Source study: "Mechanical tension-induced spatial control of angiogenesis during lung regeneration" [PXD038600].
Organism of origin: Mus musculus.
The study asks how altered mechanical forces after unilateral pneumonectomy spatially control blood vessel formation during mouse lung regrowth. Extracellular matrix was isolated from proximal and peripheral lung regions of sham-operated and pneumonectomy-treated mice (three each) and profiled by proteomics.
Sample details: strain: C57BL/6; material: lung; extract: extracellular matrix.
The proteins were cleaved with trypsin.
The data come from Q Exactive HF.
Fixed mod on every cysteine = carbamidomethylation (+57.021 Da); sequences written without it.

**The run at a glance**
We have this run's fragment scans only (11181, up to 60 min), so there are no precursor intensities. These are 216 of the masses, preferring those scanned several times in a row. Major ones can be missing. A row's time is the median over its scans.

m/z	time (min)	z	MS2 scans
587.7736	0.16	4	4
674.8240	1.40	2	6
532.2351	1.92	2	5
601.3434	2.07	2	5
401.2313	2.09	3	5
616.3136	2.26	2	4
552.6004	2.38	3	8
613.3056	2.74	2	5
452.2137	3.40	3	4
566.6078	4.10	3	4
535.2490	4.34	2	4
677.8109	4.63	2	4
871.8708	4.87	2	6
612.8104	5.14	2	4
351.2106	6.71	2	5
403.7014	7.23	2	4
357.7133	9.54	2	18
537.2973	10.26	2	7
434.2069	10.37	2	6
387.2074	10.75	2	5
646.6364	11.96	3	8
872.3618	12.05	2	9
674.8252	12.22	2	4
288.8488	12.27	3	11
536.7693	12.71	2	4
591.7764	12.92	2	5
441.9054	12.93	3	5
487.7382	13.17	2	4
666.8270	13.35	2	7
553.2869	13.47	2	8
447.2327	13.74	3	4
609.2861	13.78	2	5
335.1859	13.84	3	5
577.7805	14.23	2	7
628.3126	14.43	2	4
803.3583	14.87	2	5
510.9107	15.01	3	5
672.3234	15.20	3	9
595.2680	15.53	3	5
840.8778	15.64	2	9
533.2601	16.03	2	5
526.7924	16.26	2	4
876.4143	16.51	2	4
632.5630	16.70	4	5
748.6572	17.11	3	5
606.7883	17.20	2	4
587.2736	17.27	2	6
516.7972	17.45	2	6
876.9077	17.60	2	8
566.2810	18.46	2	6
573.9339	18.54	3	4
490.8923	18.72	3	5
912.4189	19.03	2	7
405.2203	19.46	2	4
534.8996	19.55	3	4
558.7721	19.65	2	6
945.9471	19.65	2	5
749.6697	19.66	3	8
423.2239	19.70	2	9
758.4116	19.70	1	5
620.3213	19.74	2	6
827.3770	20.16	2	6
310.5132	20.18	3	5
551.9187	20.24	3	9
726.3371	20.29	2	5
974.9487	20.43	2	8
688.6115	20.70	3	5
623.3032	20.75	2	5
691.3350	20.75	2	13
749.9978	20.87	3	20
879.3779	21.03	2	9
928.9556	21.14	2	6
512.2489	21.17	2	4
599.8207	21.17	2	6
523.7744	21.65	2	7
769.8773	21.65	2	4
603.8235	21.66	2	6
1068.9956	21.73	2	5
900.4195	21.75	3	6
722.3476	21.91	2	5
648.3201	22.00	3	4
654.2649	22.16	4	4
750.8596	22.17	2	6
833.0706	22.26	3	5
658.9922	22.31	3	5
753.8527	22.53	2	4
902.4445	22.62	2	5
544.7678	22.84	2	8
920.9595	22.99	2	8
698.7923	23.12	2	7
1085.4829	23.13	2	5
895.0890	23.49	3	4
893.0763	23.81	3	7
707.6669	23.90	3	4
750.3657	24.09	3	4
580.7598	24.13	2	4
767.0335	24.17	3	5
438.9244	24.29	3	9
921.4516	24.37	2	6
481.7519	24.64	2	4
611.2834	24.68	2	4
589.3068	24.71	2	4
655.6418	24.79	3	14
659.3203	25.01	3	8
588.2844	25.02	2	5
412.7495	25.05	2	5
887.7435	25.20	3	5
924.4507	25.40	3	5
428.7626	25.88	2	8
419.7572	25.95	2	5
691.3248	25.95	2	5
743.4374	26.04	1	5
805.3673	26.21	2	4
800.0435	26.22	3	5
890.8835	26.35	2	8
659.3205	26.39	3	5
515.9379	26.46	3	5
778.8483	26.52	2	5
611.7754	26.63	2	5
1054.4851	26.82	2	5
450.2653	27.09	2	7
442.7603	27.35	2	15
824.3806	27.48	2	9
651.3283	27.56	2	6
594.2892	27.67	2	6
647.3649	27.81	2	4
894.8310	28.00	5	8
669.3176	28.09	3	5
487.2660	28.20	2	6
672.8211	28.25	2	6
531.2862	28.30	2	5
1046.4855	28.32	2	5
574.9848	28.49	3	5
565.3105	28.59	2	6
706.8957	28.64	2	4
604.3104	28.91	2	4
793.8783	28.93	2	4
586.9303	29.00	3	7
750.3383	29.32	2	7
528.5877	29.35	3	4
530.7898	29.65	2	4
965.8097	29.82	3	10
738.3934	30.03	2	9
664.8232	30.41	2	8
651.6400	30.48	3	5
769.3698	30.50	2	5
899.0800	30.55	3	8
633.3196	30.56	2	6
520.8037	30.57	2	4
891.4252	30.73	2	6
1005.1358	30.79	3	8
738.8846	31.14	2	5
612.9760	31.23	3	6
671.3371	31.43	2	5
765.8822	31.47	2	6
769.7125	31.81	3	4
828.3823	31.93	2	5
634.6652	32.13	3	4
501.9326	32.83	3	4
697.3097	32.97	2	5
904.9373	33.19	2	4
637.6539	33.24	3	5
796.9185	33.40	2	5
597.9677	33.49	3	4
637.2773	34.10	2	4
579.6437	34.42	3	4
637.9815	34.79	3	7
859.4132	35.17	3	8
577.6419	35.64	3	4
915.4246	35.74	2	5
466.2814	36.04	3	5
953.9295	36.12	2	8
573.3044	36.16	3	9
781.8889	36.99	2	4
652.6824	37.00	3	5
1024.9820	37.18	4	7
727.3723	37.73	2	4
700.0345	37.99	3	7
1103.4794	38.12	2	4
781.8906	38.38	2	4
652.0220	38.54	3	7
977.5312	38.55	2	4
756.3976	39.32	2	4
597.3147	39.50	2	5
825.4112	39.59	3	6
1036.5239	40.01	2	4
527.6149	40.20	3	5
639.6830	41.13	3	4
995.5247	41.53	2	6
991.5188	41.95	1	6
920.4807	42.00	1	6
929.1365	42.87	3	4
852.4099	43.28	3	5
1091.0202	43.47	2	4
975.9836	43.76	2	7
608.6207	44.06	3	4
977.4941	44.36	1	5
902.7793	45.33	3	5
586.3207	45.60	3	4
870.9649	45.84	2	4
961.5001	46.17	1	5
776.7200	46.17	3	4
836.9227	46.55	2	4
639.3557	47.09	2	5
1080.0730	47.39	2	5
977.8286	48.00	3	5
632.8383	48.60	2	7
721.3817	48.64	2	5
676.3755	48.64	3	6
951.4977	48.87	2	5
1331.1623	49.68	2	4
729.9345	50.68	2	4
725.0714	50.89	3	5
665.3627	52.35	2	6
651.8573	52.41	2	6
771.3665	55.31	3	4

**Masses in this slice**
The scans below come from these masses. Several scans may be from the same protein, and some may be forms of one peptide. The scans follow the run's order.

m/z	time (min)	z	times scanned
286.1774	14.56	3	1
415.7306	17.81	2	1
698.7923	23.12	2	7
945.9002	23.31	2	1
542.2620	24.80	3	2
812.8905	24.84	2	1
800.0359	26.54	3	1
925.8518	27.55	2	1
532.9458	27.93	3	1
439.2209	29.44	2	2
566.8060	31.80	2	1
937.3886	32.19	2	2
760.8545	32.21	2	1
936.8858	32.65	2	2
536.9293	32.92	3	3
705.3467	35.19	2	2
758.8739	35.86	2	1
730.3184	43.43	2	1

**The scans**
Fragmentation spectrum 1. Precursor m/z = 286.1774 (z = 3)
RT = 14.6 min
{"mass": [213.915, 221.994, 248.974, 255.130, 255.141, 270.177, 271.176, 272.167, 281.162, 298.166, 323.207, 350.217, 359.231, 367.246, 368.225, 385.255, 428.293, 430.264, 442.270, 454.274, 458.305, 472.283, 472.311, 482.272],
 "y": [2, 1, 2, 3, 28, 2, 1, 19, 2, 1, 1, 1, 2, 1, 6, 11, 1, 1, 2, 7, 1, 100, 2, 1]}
Best hit: VTIASLPR - likely
From: Inositol 1,4,5-triphosphate receptor associated 2 (Irag2, Q60664), if the peptide is right
Annotation:
272.167 y2 +PR
385.255 y3 +L
472.283 b5
255.141 y2-17
367.246 y3-18
368.225 y3-17
454.274 b5-18

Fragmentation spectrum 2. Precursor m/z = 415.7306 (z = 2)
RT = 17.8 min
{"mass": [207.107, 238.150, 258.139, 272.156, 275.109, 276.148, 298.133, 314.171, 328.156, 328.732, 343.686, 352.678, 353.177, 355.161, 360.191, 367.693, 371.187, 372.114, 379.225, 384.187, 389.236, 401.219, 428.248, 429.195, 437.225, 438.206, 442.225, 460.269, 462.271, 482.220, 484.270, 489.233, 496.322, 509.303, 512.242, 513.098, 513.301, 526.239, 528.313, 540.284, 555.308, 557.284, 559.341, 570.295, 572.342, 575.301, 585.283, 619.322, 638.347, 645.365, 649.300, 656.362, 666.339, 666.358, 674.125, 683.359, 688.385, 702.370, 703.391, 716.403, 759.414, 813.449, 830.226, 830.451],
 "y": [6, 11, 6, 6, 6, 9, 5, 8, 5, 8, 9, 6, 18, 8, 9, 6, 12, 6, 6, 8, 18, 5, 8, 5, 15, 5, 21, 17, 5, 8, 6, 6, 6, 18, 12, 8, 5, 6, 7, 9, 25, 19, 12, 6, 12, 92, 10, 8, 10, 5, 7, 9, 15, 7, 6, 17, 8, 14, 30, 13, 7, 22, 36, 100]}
Best hit: unknown

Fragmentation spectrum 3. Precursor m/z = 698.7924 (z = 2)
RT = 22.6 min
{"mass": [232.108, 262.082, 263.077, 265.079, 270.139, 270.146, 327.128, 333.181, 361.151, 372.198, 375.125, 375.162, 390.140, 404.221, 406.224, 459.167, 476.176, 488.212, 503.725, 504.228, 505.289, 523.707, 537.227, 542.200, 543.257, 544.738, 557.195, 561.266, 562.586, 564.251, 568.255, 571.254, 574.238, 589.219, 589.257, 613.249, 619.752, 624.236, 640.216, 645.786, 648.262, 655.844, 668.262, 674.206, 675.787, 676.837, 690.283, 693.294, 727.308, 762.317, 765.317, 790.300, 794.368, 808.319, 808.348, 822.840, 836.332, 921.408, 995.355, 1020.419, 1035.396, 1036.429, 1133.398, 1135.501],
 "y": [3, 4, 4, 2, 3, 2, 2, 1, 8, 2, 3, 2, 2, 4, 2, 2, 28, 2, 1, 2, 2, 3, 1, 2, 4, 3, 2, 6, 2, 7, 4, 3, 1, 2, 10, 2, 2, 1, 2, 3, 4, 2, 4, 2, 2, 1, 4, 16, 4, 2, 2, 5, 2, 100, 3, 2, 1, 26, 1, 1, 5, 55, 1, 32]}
Best hit: TCVDIDECATGR - near certain
From: Nephronectin (Npnt, Q91V88)
Annotation:
333.181 y3 +TGR
404.221 y4 +A
564.251 y5 +C
693.294 y6 +E
808.319 y7 +D
921.408 y8 +I
1036.429 y9 +D
1135.501 y10 +V
568.255 y10^2
648.262 y11^2 +C
262.082 b2 +TC
361.151 b3 +V
476.176 b4 +D
589.257 b5 +I
790.300 y7-18
571.254 b5-18
561.266 a5
690.283 parent-17^2
390.140 internal CATG
488.212 internal CVDI

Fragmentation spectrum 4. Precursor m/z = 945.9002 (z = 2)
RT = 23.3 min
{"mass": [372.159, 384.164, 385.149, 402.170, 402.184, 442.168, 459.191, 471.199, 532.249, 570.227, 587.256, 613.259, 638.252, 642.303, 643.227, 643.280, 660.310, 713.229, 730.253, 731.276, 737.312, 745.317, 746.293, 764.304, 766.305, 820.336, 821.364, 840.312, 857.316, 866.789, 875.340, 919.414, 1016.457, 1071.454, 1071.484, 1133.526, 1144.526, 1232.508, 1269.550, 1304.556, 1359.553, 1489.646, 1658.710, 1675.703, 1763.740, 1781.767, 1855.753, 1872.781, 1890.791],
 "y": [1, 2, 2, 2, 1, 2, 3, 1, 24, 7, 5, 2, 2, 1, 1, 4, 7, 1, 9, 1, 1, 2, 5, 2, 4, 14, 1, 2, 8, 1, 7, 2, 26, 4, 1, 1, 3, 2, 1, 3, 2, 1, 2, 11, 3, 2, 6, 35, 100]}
Best hit: QSWGQCQPVCQPQCK - near certain
From: Nephronectin (Npnt, Q91V88)
Annotation:
532.249 y4
660.310 y5 +Q
820.336 y6 +C
919.414 y7 +V
1016.457 y8 +P
1144.526 y9 +Q
1304.556 y10 +C
1489.646 y12 +GQ
745.317 y12^2
1675.703 y13 +W
402.170 b3 +QSW
459.191 b4 +G
587.256 b5 +Q
875.340 b7 +CQ
1071.454 b9 +PV
1359.553 b11 +CQ
643.280 y5-17
1658.710 y13-17
384.164 b3-18
385.149 b3-17
442.168 b4-17
570.227 b5-17
730.253 b6-17
857.316 b7-18
1890.791 parent

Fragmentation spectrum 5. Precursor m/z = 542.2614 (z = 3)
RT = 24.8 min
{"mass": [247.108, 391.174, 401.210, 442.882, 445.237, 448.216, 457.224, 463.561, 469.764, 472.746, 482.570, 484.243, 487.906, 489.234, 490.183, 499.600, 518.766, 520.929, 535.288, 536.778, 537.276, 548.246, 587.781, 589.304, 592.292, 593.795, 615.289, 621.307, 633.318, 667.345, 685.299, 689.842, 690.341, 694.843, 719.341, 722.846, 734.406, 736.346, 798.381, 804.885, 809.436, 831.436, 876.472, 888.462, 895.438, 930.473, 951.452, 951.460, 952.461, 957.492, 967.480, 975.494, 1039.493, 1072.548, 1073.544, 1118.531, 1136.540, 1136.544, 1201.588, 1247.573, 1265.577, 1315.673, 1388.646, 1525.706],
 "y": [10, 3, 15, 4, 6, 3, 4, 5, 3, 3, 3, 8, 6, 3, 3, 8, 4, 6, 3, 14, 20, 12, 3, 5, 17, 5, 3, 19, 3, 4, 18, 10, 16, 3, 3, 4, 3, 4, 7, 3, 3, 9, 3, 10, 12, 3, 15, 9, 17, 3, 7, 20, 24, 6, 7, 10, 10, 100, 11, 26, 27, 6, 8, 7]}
Best hit: VM(ox)IEPSGPIHM(ox)PER - near certain
From: Nephronectin (Npnt, Q91V88)
Annotation:
401.210 y3 +PER
548.246 y4 +M(ox)
685.299 y5 +H
798.381 y6 +I
895.438 y7 +P
448.216 y7^2
952.461 y8 +G
1039.493 y9 +S
1136.544 y10 +P
1265.577 y11 +E
689.842 y12^2 +I
1525.706 y13 +M(ox)
247.108 b2 +VM(ox)
489.234 b4 +IE
621.307 y5-64
831.436 y7-64
888.462 y8-64
975.494 y9-64
1072.548 y10-64
1118.531 y10-18
1201.588 y11-64
1247.573 y11-18
876.472 b9-64
520.929 parent-64^3
589.304 internal PSGPIH
690.341 y12^2+i
1073.544 y10-64+i

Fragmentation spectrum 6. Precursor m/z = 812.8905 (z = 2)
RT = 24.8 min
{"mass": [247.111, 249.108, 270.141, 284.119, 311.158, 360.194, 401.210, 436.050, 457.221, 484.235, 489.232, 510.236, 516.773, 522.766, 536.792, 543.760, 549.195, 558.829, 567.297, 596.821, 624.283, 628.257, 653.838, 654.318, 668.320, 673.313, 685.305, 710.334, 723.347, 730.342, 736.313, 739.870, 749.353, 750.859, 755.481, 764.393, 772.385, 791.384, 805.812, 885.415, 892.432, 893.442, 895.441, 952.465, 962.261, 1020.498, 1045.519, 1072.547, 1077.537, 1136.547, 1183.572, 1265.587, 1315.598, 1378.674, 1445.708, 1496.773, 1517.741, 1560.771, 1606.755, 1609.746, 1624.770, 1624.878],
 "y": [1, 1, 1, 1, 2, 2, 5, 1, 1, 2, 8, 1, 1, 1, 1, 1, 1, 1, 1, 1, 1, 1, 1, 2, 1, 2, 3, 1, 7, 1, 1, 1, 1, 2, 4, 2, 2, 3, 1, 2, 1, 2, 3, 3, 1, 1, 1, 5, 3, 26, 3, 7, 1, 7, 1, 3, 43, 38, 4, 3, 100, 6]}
The same neutral mass as scan 5, at another charge and at about the same time. Recurring here: scan 5's b2, b4, y3, y5, y7, y8, y10 and y11.
Best hit: VM(ox)IEPSGPIHM(ox)PER - near certain
From: Nephronectin (Npnt, Q91V88)
Annotation:
401.210 y3 +PER
685.305 y5 +HM(ox)
895.441 y7 +PI
952.465 y8 +G
1136.547 y10 +PS
1265.587 y11 +E
1378.674 y12 +I
247.111 b2 +VM(ox)
360.194 b3 +I
489.232 b4 +E
673.313 b6 +PS
730.342 b7 +G
1077.537 b10 +PIH
1072.547 y10-64
1624.770 parent

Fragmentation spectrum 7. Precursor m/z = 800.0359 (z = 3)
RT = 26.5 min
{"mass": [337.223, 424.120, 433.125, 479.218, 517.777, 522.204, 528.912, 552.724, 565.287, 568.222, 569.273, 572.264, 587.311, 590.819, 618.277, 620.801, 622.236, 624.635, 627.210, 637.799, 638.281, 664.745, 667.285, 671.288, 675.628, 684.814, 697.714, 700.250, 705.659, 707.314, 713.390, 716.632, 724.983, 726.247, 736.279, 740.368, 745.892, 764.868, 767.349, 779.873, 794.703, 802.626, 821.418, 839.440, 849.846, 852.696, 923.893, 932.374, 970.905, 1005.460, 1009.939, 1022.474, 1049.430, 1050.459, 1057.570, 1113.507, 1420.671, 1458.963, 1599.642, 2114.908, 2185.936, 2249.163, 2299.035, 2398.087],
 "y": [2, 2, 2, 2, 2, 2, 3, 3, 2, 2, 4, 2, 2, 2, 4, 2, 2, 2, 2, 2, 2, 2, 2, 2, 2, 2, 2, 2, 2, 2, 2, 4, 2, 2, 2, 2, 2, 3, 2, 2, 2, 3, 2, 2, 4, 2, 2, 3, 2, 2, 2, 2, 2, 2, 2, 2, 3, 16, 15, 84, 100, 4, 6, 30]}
Best hit: VIAPATFHTICQQDSCHQER - very likely
From: von Willebrand factor (Vwf, Q8CIZ8)
Annotation:
569.273 y4
849.846 y13^2
2114.908 y17
2185.936 y18 +A
2299.035 y19 +I
1049.430 y17-17^2
2398.087 parent

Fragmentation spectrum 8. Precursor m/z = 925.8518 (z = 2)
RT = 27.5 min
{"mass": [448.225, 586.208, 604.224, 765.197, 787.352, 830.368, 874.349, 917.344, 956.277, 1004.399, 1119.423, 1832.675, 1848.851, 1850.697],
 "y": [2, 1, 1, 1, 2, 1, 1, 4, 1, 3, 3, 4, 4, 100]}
Best hit: (pyro)-QDETFQDGCDSHLCR - very likely
From: von Willebrand factor (Vwf, Q8CIZ8)
Annotation:
448.225 y3 +LCR
787.352 y6 +DSH
1004.399 y8 +GC
1119.423 y9 +D
604.224 b5
586.208 b5-18
917.344 parent-17^2
1850.697 parent

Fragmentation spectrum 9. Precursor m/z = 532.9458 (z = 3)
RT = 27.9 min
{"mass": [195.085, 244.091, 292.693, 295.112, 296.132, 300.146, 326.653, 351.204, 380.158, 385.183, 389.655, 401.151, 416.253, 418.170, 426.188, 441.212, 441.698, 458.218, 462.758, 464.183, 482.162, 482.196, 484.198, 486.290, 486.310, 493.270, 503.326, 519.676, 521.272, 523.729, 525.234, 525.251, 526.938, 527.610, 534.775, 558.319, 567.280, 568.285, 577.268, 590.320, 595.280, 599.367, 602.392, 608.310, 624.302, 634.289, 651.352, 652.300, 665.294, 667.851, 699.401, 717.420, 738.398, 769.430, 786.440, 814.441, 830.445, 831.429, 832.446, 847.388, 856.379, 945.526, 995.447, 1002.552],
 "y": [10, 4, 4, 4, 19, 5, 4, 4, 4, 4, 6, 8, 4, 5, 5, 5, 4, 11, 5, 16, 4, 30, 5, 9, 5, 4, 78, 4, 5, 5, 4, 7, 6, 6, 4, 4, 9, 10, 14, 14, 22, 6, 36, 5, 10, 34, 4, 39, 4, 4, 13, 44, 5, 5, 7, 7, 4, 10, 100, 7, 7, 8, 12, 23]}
Best hit: GHTGEIGLDDVSLKR - near certain
From: Nephronectin (Npnt, Q91V88)
Annotation:
503.326 y4
602.392 y5 +V
717.420 y6 +D
832.446 y7 +D
945.526 y8 +L
1002.552 y9 +G
558.319 y10^2 +I
651.352 y12^2 +GE
195.085 b2 +GH
296.132 b3 +T
482.196 b5 +GE
595.280 b6 +I
652.300 b7 +G
326.653 b7^2
995.447 b10 +LDD
292.693 y5-18^2
699.401 y6-18
814.441 y7-18
493.270 y9-17^2
464.183 b5-18
577.268 b6-18
634.289 b7-18
567.280 a6
624.302 a7
526.938 parent-18^3

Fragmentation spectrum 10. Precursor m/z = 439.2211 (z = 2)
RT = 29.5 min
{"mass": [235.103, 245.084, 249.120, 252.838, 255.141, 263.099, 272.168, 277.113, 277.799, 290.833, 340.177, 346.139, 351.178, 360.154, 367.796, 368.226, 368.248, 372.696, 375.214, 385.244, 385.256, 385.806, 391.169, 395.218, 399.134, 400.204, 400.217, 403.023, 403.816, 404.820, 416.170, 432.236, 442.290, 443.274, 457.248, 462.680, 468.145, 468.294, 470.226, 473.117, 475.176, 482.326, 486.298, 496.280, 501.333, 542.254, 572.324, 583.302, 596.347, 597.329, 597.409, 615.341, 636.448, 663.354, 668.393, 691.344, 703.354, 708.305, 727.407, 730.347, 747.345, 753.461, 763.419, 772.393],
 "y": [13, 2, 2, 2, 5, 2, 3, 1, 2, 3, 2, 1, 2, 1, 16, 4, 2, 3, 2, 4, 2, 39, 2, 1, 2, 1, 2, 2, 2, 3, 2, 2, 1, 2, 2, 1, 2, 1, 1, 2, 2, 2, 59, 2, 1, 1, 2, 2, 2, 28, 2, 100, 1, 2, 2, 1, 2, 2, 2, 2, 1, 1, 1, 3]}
Best hit: DFETLPR - very likely
From: von Willebrand factor (Vwf, Q8CIZ8)
Annotation:
272.168 y2 +PR
385.256 y3 +L
486.298 y4 +T
615.341 y5 +E
263.099 b2 +DF
255.141 y2-17
368.226 y3-17
468.294 y4-18
597.329 y5-18
372.696 y6-18^2
475.176 b4-18
235.103 a2
249.120 internal FE-28
277.113 internal FE

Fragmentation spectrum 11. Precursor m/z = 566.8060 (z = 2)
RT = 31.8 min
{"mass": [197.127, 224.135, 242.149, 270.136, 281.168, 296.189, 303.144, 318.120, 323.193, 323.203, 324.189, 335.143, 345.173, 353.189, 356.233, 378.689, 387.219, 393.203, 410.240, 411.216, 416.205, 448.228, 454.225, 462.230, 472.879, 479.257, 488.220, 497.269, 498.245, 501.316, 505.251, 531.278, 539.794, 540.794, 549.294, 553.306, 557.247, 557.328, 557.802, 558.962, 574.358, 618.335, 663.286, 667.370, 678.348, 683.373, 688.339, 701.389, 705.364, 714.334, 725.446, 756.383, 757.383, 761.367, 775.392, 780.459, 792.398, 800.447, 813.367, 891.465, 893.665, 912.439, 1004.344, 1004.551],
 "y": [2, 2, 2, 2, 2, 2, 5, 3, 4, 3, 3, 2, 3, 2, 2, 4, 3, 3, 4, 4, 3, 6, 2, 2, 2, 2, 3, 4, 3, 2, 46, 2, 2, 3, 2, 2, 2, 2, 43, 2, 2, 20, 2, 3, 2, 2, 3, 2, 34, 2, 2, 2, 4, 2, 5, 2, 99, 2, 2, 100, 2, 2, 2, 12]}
Best hit: QIVSSIGLCR - near certain
From: Nephronectin (Npnt, Q91V88)
Annotation:
335.143 y2 +CR
448.228 y3 +L
505.251 y4 +G
618.335 y5 +I
705.364 y6 +S
353.189 y6^2
792.398 y7 +S
891.465 y8 +V
1004.551 y9 +I
242.149 b2 +QI
318.120 y2-17
488.220 y4-17
688.339 y6-17
224.135 b2-18
323.203 b3-18
324.189 b3-17
410.240 b4-18
411.216 b4-17
497.269 b5-18
498.245 b5-17
667.370 b7-18
780.459 b8-18
557.802 parent-18^2
345.173 internal SSIG
387.219 internal IVSS

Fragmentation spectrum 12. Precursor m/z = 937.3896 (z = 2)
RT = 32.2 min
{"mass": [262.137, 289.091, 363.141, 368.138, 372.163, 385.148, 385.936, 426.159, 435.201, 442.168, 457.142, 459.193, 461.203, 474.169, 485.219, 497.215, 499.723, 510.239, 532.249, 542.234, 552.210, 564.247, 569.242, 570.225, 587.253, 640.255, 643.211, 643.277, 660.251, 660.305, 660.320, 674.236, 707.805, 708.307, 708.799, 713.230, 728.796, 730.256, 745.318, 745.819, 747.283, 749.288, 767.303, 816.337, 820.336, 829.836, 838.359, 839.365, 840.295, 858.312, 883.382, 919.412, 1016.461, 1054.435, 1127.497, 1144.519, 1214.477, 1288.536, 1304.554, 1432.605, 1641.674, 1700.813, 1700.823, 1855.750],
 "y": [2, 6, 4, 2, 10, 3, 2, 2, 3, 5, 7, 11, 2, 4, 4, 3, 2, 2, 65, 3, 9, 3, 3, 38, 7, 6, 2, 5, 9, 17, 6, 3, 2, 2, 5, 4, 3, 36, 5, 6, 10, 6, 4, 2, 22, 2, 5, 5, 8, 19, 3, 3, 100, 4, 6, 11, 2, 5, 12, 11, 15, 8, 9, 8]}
Against scan 4, this peptide measures about 17.02 Da lighter. The peaks in common include scan 4's y4, y5, y6, y7, y8, y9, y10 and y12^2. Shifted by that mass: scan 4's b3 to 385.148, b4 to 442.168, b5 to 570.225, b7 to 858.312, b9 to 1054.435.
Best hit: (pyro)-QSWGQCQPVCQPQCK - near certain
From: Nephronectin (Npnt, Q91V88)
Annotation:
435.201 y3 +QCK
532.249 y4 +P
660.320 y5 +Q
820.336 y6 +C
919.412 y7 +V
1016.461 y8 +P
1144.519 y9 +Q
1304.554 y10 +C
1432.605 y11 +Q
745.318 y12^2 +G
838.359 y13^2 +W
385.148 b3 +(pyro)-QSW
442.168 b4 +G
570.225 b5 +Q
730.256 b6 +C
858.312 b7 +Q
1054.435 b9 +PV
1214.477 b10 +C
643.277 y5-17
1127.497 y9-17
564.247 y9-17^2
708.307 y11-17^2
829.836 y13-17^2
552.210 b5-18
713.230 b6-17
840.295 b7-18
542.234 a5
372.163 internal WGQ
459.193 internal SWGQ
485.219 internal CQPV
745.819 y12^2+i

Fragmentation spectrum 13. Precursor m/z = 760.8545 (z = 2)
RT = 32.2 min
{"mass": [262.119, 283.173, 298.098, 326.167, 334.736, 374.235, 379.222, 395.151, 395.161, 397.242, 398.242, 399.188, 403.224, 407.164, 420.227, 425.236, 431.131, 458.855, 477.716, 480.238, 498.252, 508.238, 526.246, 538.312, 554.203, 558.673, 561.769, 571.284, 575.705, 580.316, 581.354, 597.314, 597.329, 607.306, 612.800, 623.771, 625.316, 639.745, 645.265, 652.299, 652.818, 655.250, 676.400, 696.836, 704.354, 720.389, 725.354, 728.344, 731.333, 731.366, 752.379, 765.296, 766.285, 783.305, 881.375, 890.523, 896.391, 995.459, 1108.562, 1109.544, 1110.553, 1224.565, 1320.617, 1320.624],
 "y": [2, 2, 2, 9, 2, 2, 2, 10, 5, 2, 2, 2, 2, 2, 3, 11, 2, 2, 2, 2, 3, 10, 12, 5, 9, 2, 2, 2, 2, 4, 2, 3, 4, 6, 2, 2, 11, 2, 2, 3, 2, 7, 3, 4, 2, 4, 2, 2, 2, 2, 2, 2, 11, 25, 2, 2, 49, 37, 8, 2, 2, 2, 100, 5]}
Best hit: EAPDLVLQTCCSK - near certain
From: von Willebrand factor (Vwf, Q8CIZ8)
Annotation:
554.203 y4
655.250 y5 +T
783.305 y6 +Q
896.391 y7 +L
995.459 y8 +V
1320.624 y11 +PDL
526.246 b5
625.316 b6 +V
765.296 y6-18
766.285 y6-17
652.299 y11-17^2
395.151 b4-18
508.238 b5-18
607.306 b6-18
720.389 b7-18
498.252 a5
326.167 internal PDL
425.236 internal PDLV

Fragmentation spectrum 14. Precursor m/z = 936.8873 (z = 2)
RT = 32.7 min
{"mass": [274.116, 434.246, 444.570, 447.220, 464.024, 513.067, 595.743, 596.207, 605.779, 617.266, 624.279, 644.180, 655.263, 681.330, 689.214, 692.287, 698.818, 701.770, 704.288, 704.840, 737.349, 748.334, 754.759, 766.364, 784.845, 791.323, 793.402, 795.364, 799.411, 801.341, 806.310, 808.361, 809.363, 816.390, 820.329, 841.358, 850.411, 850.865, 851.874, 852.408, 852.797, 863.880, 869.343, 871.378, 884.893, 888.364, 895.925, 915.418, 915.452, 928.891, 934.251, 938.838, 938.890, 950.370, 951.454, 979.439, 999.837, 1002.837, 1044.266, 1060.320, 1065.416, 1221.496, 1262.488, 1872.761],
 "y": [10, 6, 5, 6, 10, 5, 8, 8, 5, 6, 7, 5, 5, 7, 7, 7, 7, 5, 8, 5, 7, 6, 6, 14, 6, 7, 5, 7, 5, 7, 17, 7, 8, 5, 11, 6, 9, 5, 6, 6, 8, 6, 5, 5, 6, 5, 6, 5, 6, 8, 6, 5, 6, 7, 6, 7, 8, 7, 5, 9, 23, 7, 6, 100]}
Best hit: LCSGFSGVCVDEDGNEK - very likely
From: von Willebrand factor (Vwf, Q8CIZ8)
Annotation:
447.220 y4
806.310 y7 +DED
1065.416 y9 +CV
1221.496 y11 +GV
274.116 b2 +LC
808.361 b8
888.364 y8-17
791.323 y15-18^2
950.370 b9-18
1872.761 parent

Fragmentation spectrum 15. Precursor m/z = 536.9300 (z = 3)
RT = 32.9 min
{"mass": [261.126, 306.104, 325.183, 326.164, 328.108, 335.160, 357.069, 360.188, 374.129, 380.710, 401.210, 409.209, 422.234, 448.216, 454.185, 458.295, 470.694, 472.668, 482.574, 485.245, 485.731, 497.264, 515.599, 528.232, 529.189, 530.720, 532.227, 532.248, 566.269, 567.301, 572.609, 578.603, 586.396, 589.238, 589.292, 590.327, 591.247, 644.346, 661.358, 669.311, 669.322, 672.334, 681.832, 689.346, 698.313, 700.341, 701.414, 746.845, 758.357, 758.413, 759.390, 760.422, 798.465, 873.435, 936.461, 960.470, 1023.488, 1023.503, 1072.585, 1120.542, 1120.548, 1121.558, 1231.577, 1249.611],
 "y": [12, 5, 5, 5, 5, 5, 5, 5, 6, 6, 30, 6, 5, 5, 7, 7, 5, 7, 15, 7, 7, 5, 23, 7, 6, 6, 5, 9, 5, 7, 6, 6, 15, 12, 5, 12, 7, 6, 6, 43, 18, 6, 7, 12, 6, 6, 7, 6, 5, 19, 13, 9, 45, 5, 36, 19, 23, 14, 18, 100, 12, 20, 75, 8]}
Relative to scan 5, the neutral mass is about 15.99 Da lighter. The peaks in common include that scan's y3. Moved by the same mass: that scan's y4 to 532.248, y5 to 669.311, y8 to 936.461, y9 to 1023.503, y10 to 1120.548.
Best hit: VM(ox)IEPSGPIHMPER - near certain
From: Nephronectin (Npnt, Q91V88)
Annotation:
401.210 y3 +PER
532.248 y4 +M
669.311 y5 +H
335.160 y5^2
936.461 y8 +GPI
1023.503 y9 +S
1120.548 y10 +P
1249.611 y11 +E
681.832 y12^2 +I
360.188 b3 +VM(ox)I
1231.577 y11-18
746.845 y13-17^2
515.599 parent-64^3

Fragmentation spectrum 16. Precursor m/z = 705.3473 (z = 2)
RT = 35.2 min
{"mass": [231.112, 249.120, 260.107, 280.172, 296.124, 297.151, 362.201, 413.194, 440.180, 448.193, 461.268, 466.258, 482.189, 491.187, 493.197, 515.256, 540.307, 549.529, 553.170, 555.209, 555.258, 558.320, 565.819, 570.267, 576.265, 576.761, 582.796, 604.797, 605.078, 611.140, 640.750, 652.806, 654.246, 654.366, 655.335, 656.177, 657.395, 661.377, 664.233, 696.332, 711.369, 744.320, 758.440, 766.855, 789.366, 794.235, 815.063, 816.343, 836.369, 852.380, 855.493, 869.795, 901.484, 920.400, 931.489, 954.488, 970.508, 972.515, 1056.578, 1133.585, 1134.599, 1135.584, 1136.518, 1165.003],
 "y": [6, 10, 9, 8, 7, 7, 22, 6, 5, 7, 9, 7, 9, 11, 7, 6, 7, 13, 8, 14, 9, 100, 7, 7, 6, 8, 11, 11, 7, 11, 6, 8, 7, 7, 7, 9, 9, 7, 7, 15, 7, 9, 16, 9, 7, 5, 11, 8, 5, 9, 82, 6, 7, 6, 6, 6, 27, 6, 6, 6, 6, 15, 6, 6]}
Best hit: EFYDPTVPVSQK - near certain
From: Claudin-5 (Cldn5, O54942)
Annotation:
362.201 y3 +SQK
461.268 y4 +V
558.320 y5 +P
657.395 y6 +V
758.440 y7 +T
855.493 y8 +P
970.508 y9 +D
1133.585 y10 +Y
440.180 b3 +EFY
555.209 b4 +D
852.380 b7 +PTV
540.307 y5-18
249.120 a2
696.332 parent-18^2

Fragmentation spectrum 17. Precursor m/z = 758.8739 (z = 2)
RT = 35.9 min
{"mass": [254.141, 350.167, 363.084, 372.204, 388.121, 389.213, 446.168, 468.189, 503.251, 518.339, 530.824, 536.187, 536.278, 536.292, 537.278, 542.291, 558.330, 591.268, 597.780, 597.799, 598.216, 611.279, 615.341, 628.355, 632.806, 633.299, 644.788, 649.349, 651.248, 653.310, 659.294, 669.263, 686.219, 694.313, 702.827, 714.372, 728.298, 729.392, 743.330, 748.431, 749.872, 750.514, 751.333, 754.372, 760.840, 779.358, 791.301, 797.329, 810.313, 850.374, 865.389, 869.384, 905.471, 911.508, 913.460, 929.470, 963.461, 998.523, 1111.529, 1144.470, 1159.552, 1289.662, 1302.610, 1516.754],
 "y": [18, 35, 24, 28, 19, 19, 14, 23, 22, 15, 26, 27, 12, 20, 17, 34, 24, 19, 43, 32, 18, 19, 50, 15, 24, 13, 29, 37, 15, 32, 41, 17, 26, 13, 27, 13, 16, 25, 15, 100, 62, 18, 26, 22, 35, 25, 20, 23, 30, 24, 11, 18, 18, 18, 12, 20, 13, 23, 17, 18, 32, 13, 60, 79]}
Best hit: LTGSCSYVIFQNK - near certain
From: von Willebrand factor (Vwf, Q8CIZ8)
Annotation:
389.213 y3 +QNK
536.278 y4 +F
748.431 y6 +VI
911.508 y7 +Y
998.523 y8 +S
1302.610 y11 +GSC
850.374 b8-18
963.461 b9-18
749.872 parent-18^2

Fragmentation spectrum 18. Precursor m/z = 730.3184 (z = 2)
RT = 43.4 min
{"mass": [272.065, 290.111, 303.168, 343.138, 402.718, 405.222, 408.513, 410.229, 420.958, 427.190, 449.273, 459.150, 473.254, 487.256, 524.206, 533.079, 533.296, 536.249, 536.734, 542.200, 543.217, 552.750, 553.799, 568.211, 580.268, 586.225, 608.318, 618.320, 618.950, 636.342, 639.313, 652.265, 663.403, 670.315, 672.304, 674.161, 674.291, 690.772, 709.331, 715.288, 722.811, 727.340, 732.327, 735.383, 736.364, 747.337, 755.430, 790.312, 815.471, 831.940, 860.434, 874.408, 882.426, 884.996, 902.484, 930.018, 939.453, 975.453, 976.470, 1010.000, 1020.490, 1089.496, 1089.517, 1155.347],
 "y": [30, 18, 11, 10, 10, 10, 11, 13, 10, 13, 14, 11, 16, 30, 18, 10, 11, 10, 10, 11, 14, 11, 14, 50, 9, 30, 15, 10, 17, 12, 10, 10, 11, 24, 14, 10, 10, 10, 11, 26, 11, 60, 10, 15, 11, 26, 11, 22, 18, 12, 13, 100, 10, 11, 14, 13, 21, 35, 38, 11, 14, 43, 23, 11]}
Best hit: (pyro)-QCVNTFGSYICK - near certain
From: Nephronectin (Npnt, Q91V88)
Annotation:
670.315 y5
727.340 y6 +G
874.408 y7 +F
975.453 y8 +T
1089.496 y9 +N
272.065 b2 +(pyro)-QC
586.225 b5 +VNT
790.312 b7 +FG
290.111 y2-17
709.331 y6-18
536.249 y9-18^2
536.734 y9-17^2
568.211 b5-18
715.288 b6-18
343.138 a3

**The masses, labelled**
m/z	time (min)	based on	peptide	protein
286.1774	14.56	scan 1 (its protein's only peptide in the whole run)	VTIASLPR (uncertain)	Irag2, if the peptide is right (rests on one peptide)
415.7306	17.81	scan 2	unassigned	-
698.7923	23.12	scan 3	TCVDIDECATGR	Npnt
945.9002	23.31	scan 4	QSWGQCQPVCQPQCK	Npnt
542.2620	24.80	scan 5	VM(ox)IEPSGPIHM(ox)PER	Npnt
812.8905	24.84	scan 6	VM(ox)IEPSGPIHM(ox)PER	Npnt
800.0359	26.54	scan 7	VIAPATFHTICQQDSCHQER	Vwf
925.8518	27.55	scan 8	(pyro)-QDETFQDGCDSHLCR	Vwf
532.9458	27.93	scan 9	GHTGEIGLDDVSLKR	Npnt
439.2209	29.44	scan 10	DFETLPR	Vwf
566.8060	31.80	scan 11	QIVSSIGLCR	Npnt
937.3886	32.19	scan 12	(pyro)-QSWGQCQPVCQPQCK	Npnt
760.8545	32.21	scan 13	EAPDLVLQTCCSK	Vwf
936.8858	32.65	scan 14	LCSGFSGVCVDEDGNEK	Vwf
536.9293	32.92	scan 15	VM(ox)IEPSGPIHMPER	Npnt
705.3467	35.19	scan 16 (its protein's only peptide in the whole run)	EFYDPTVPVSQK	Cldn5 (rests on one peptide)
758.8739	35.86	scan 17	LTGSCSYVIFQNK	Vwf
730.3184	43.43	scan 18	(pyro)-QCVNTFGSYICK	Npnt

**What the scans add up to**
- Scans 3, 4, 5, 6, 9, 11, 12, 15 and 18: 6 peptides of Nephronectin (Npnt, Q91V88). These scans cover residues 28-37, 51-65, 166-177, 185-196, 259-272 and 544-558 of its 561 residues.
- Scans 7, 8, 10, 13, 14 and 17: 6 peptides of von Willebrand factor (Vwf, Q8CIZ8). These scans cover residues 1653-1672, 1871-1887, 1968-1980, 2153-2172 and 2663-2677 of its 2813 residues.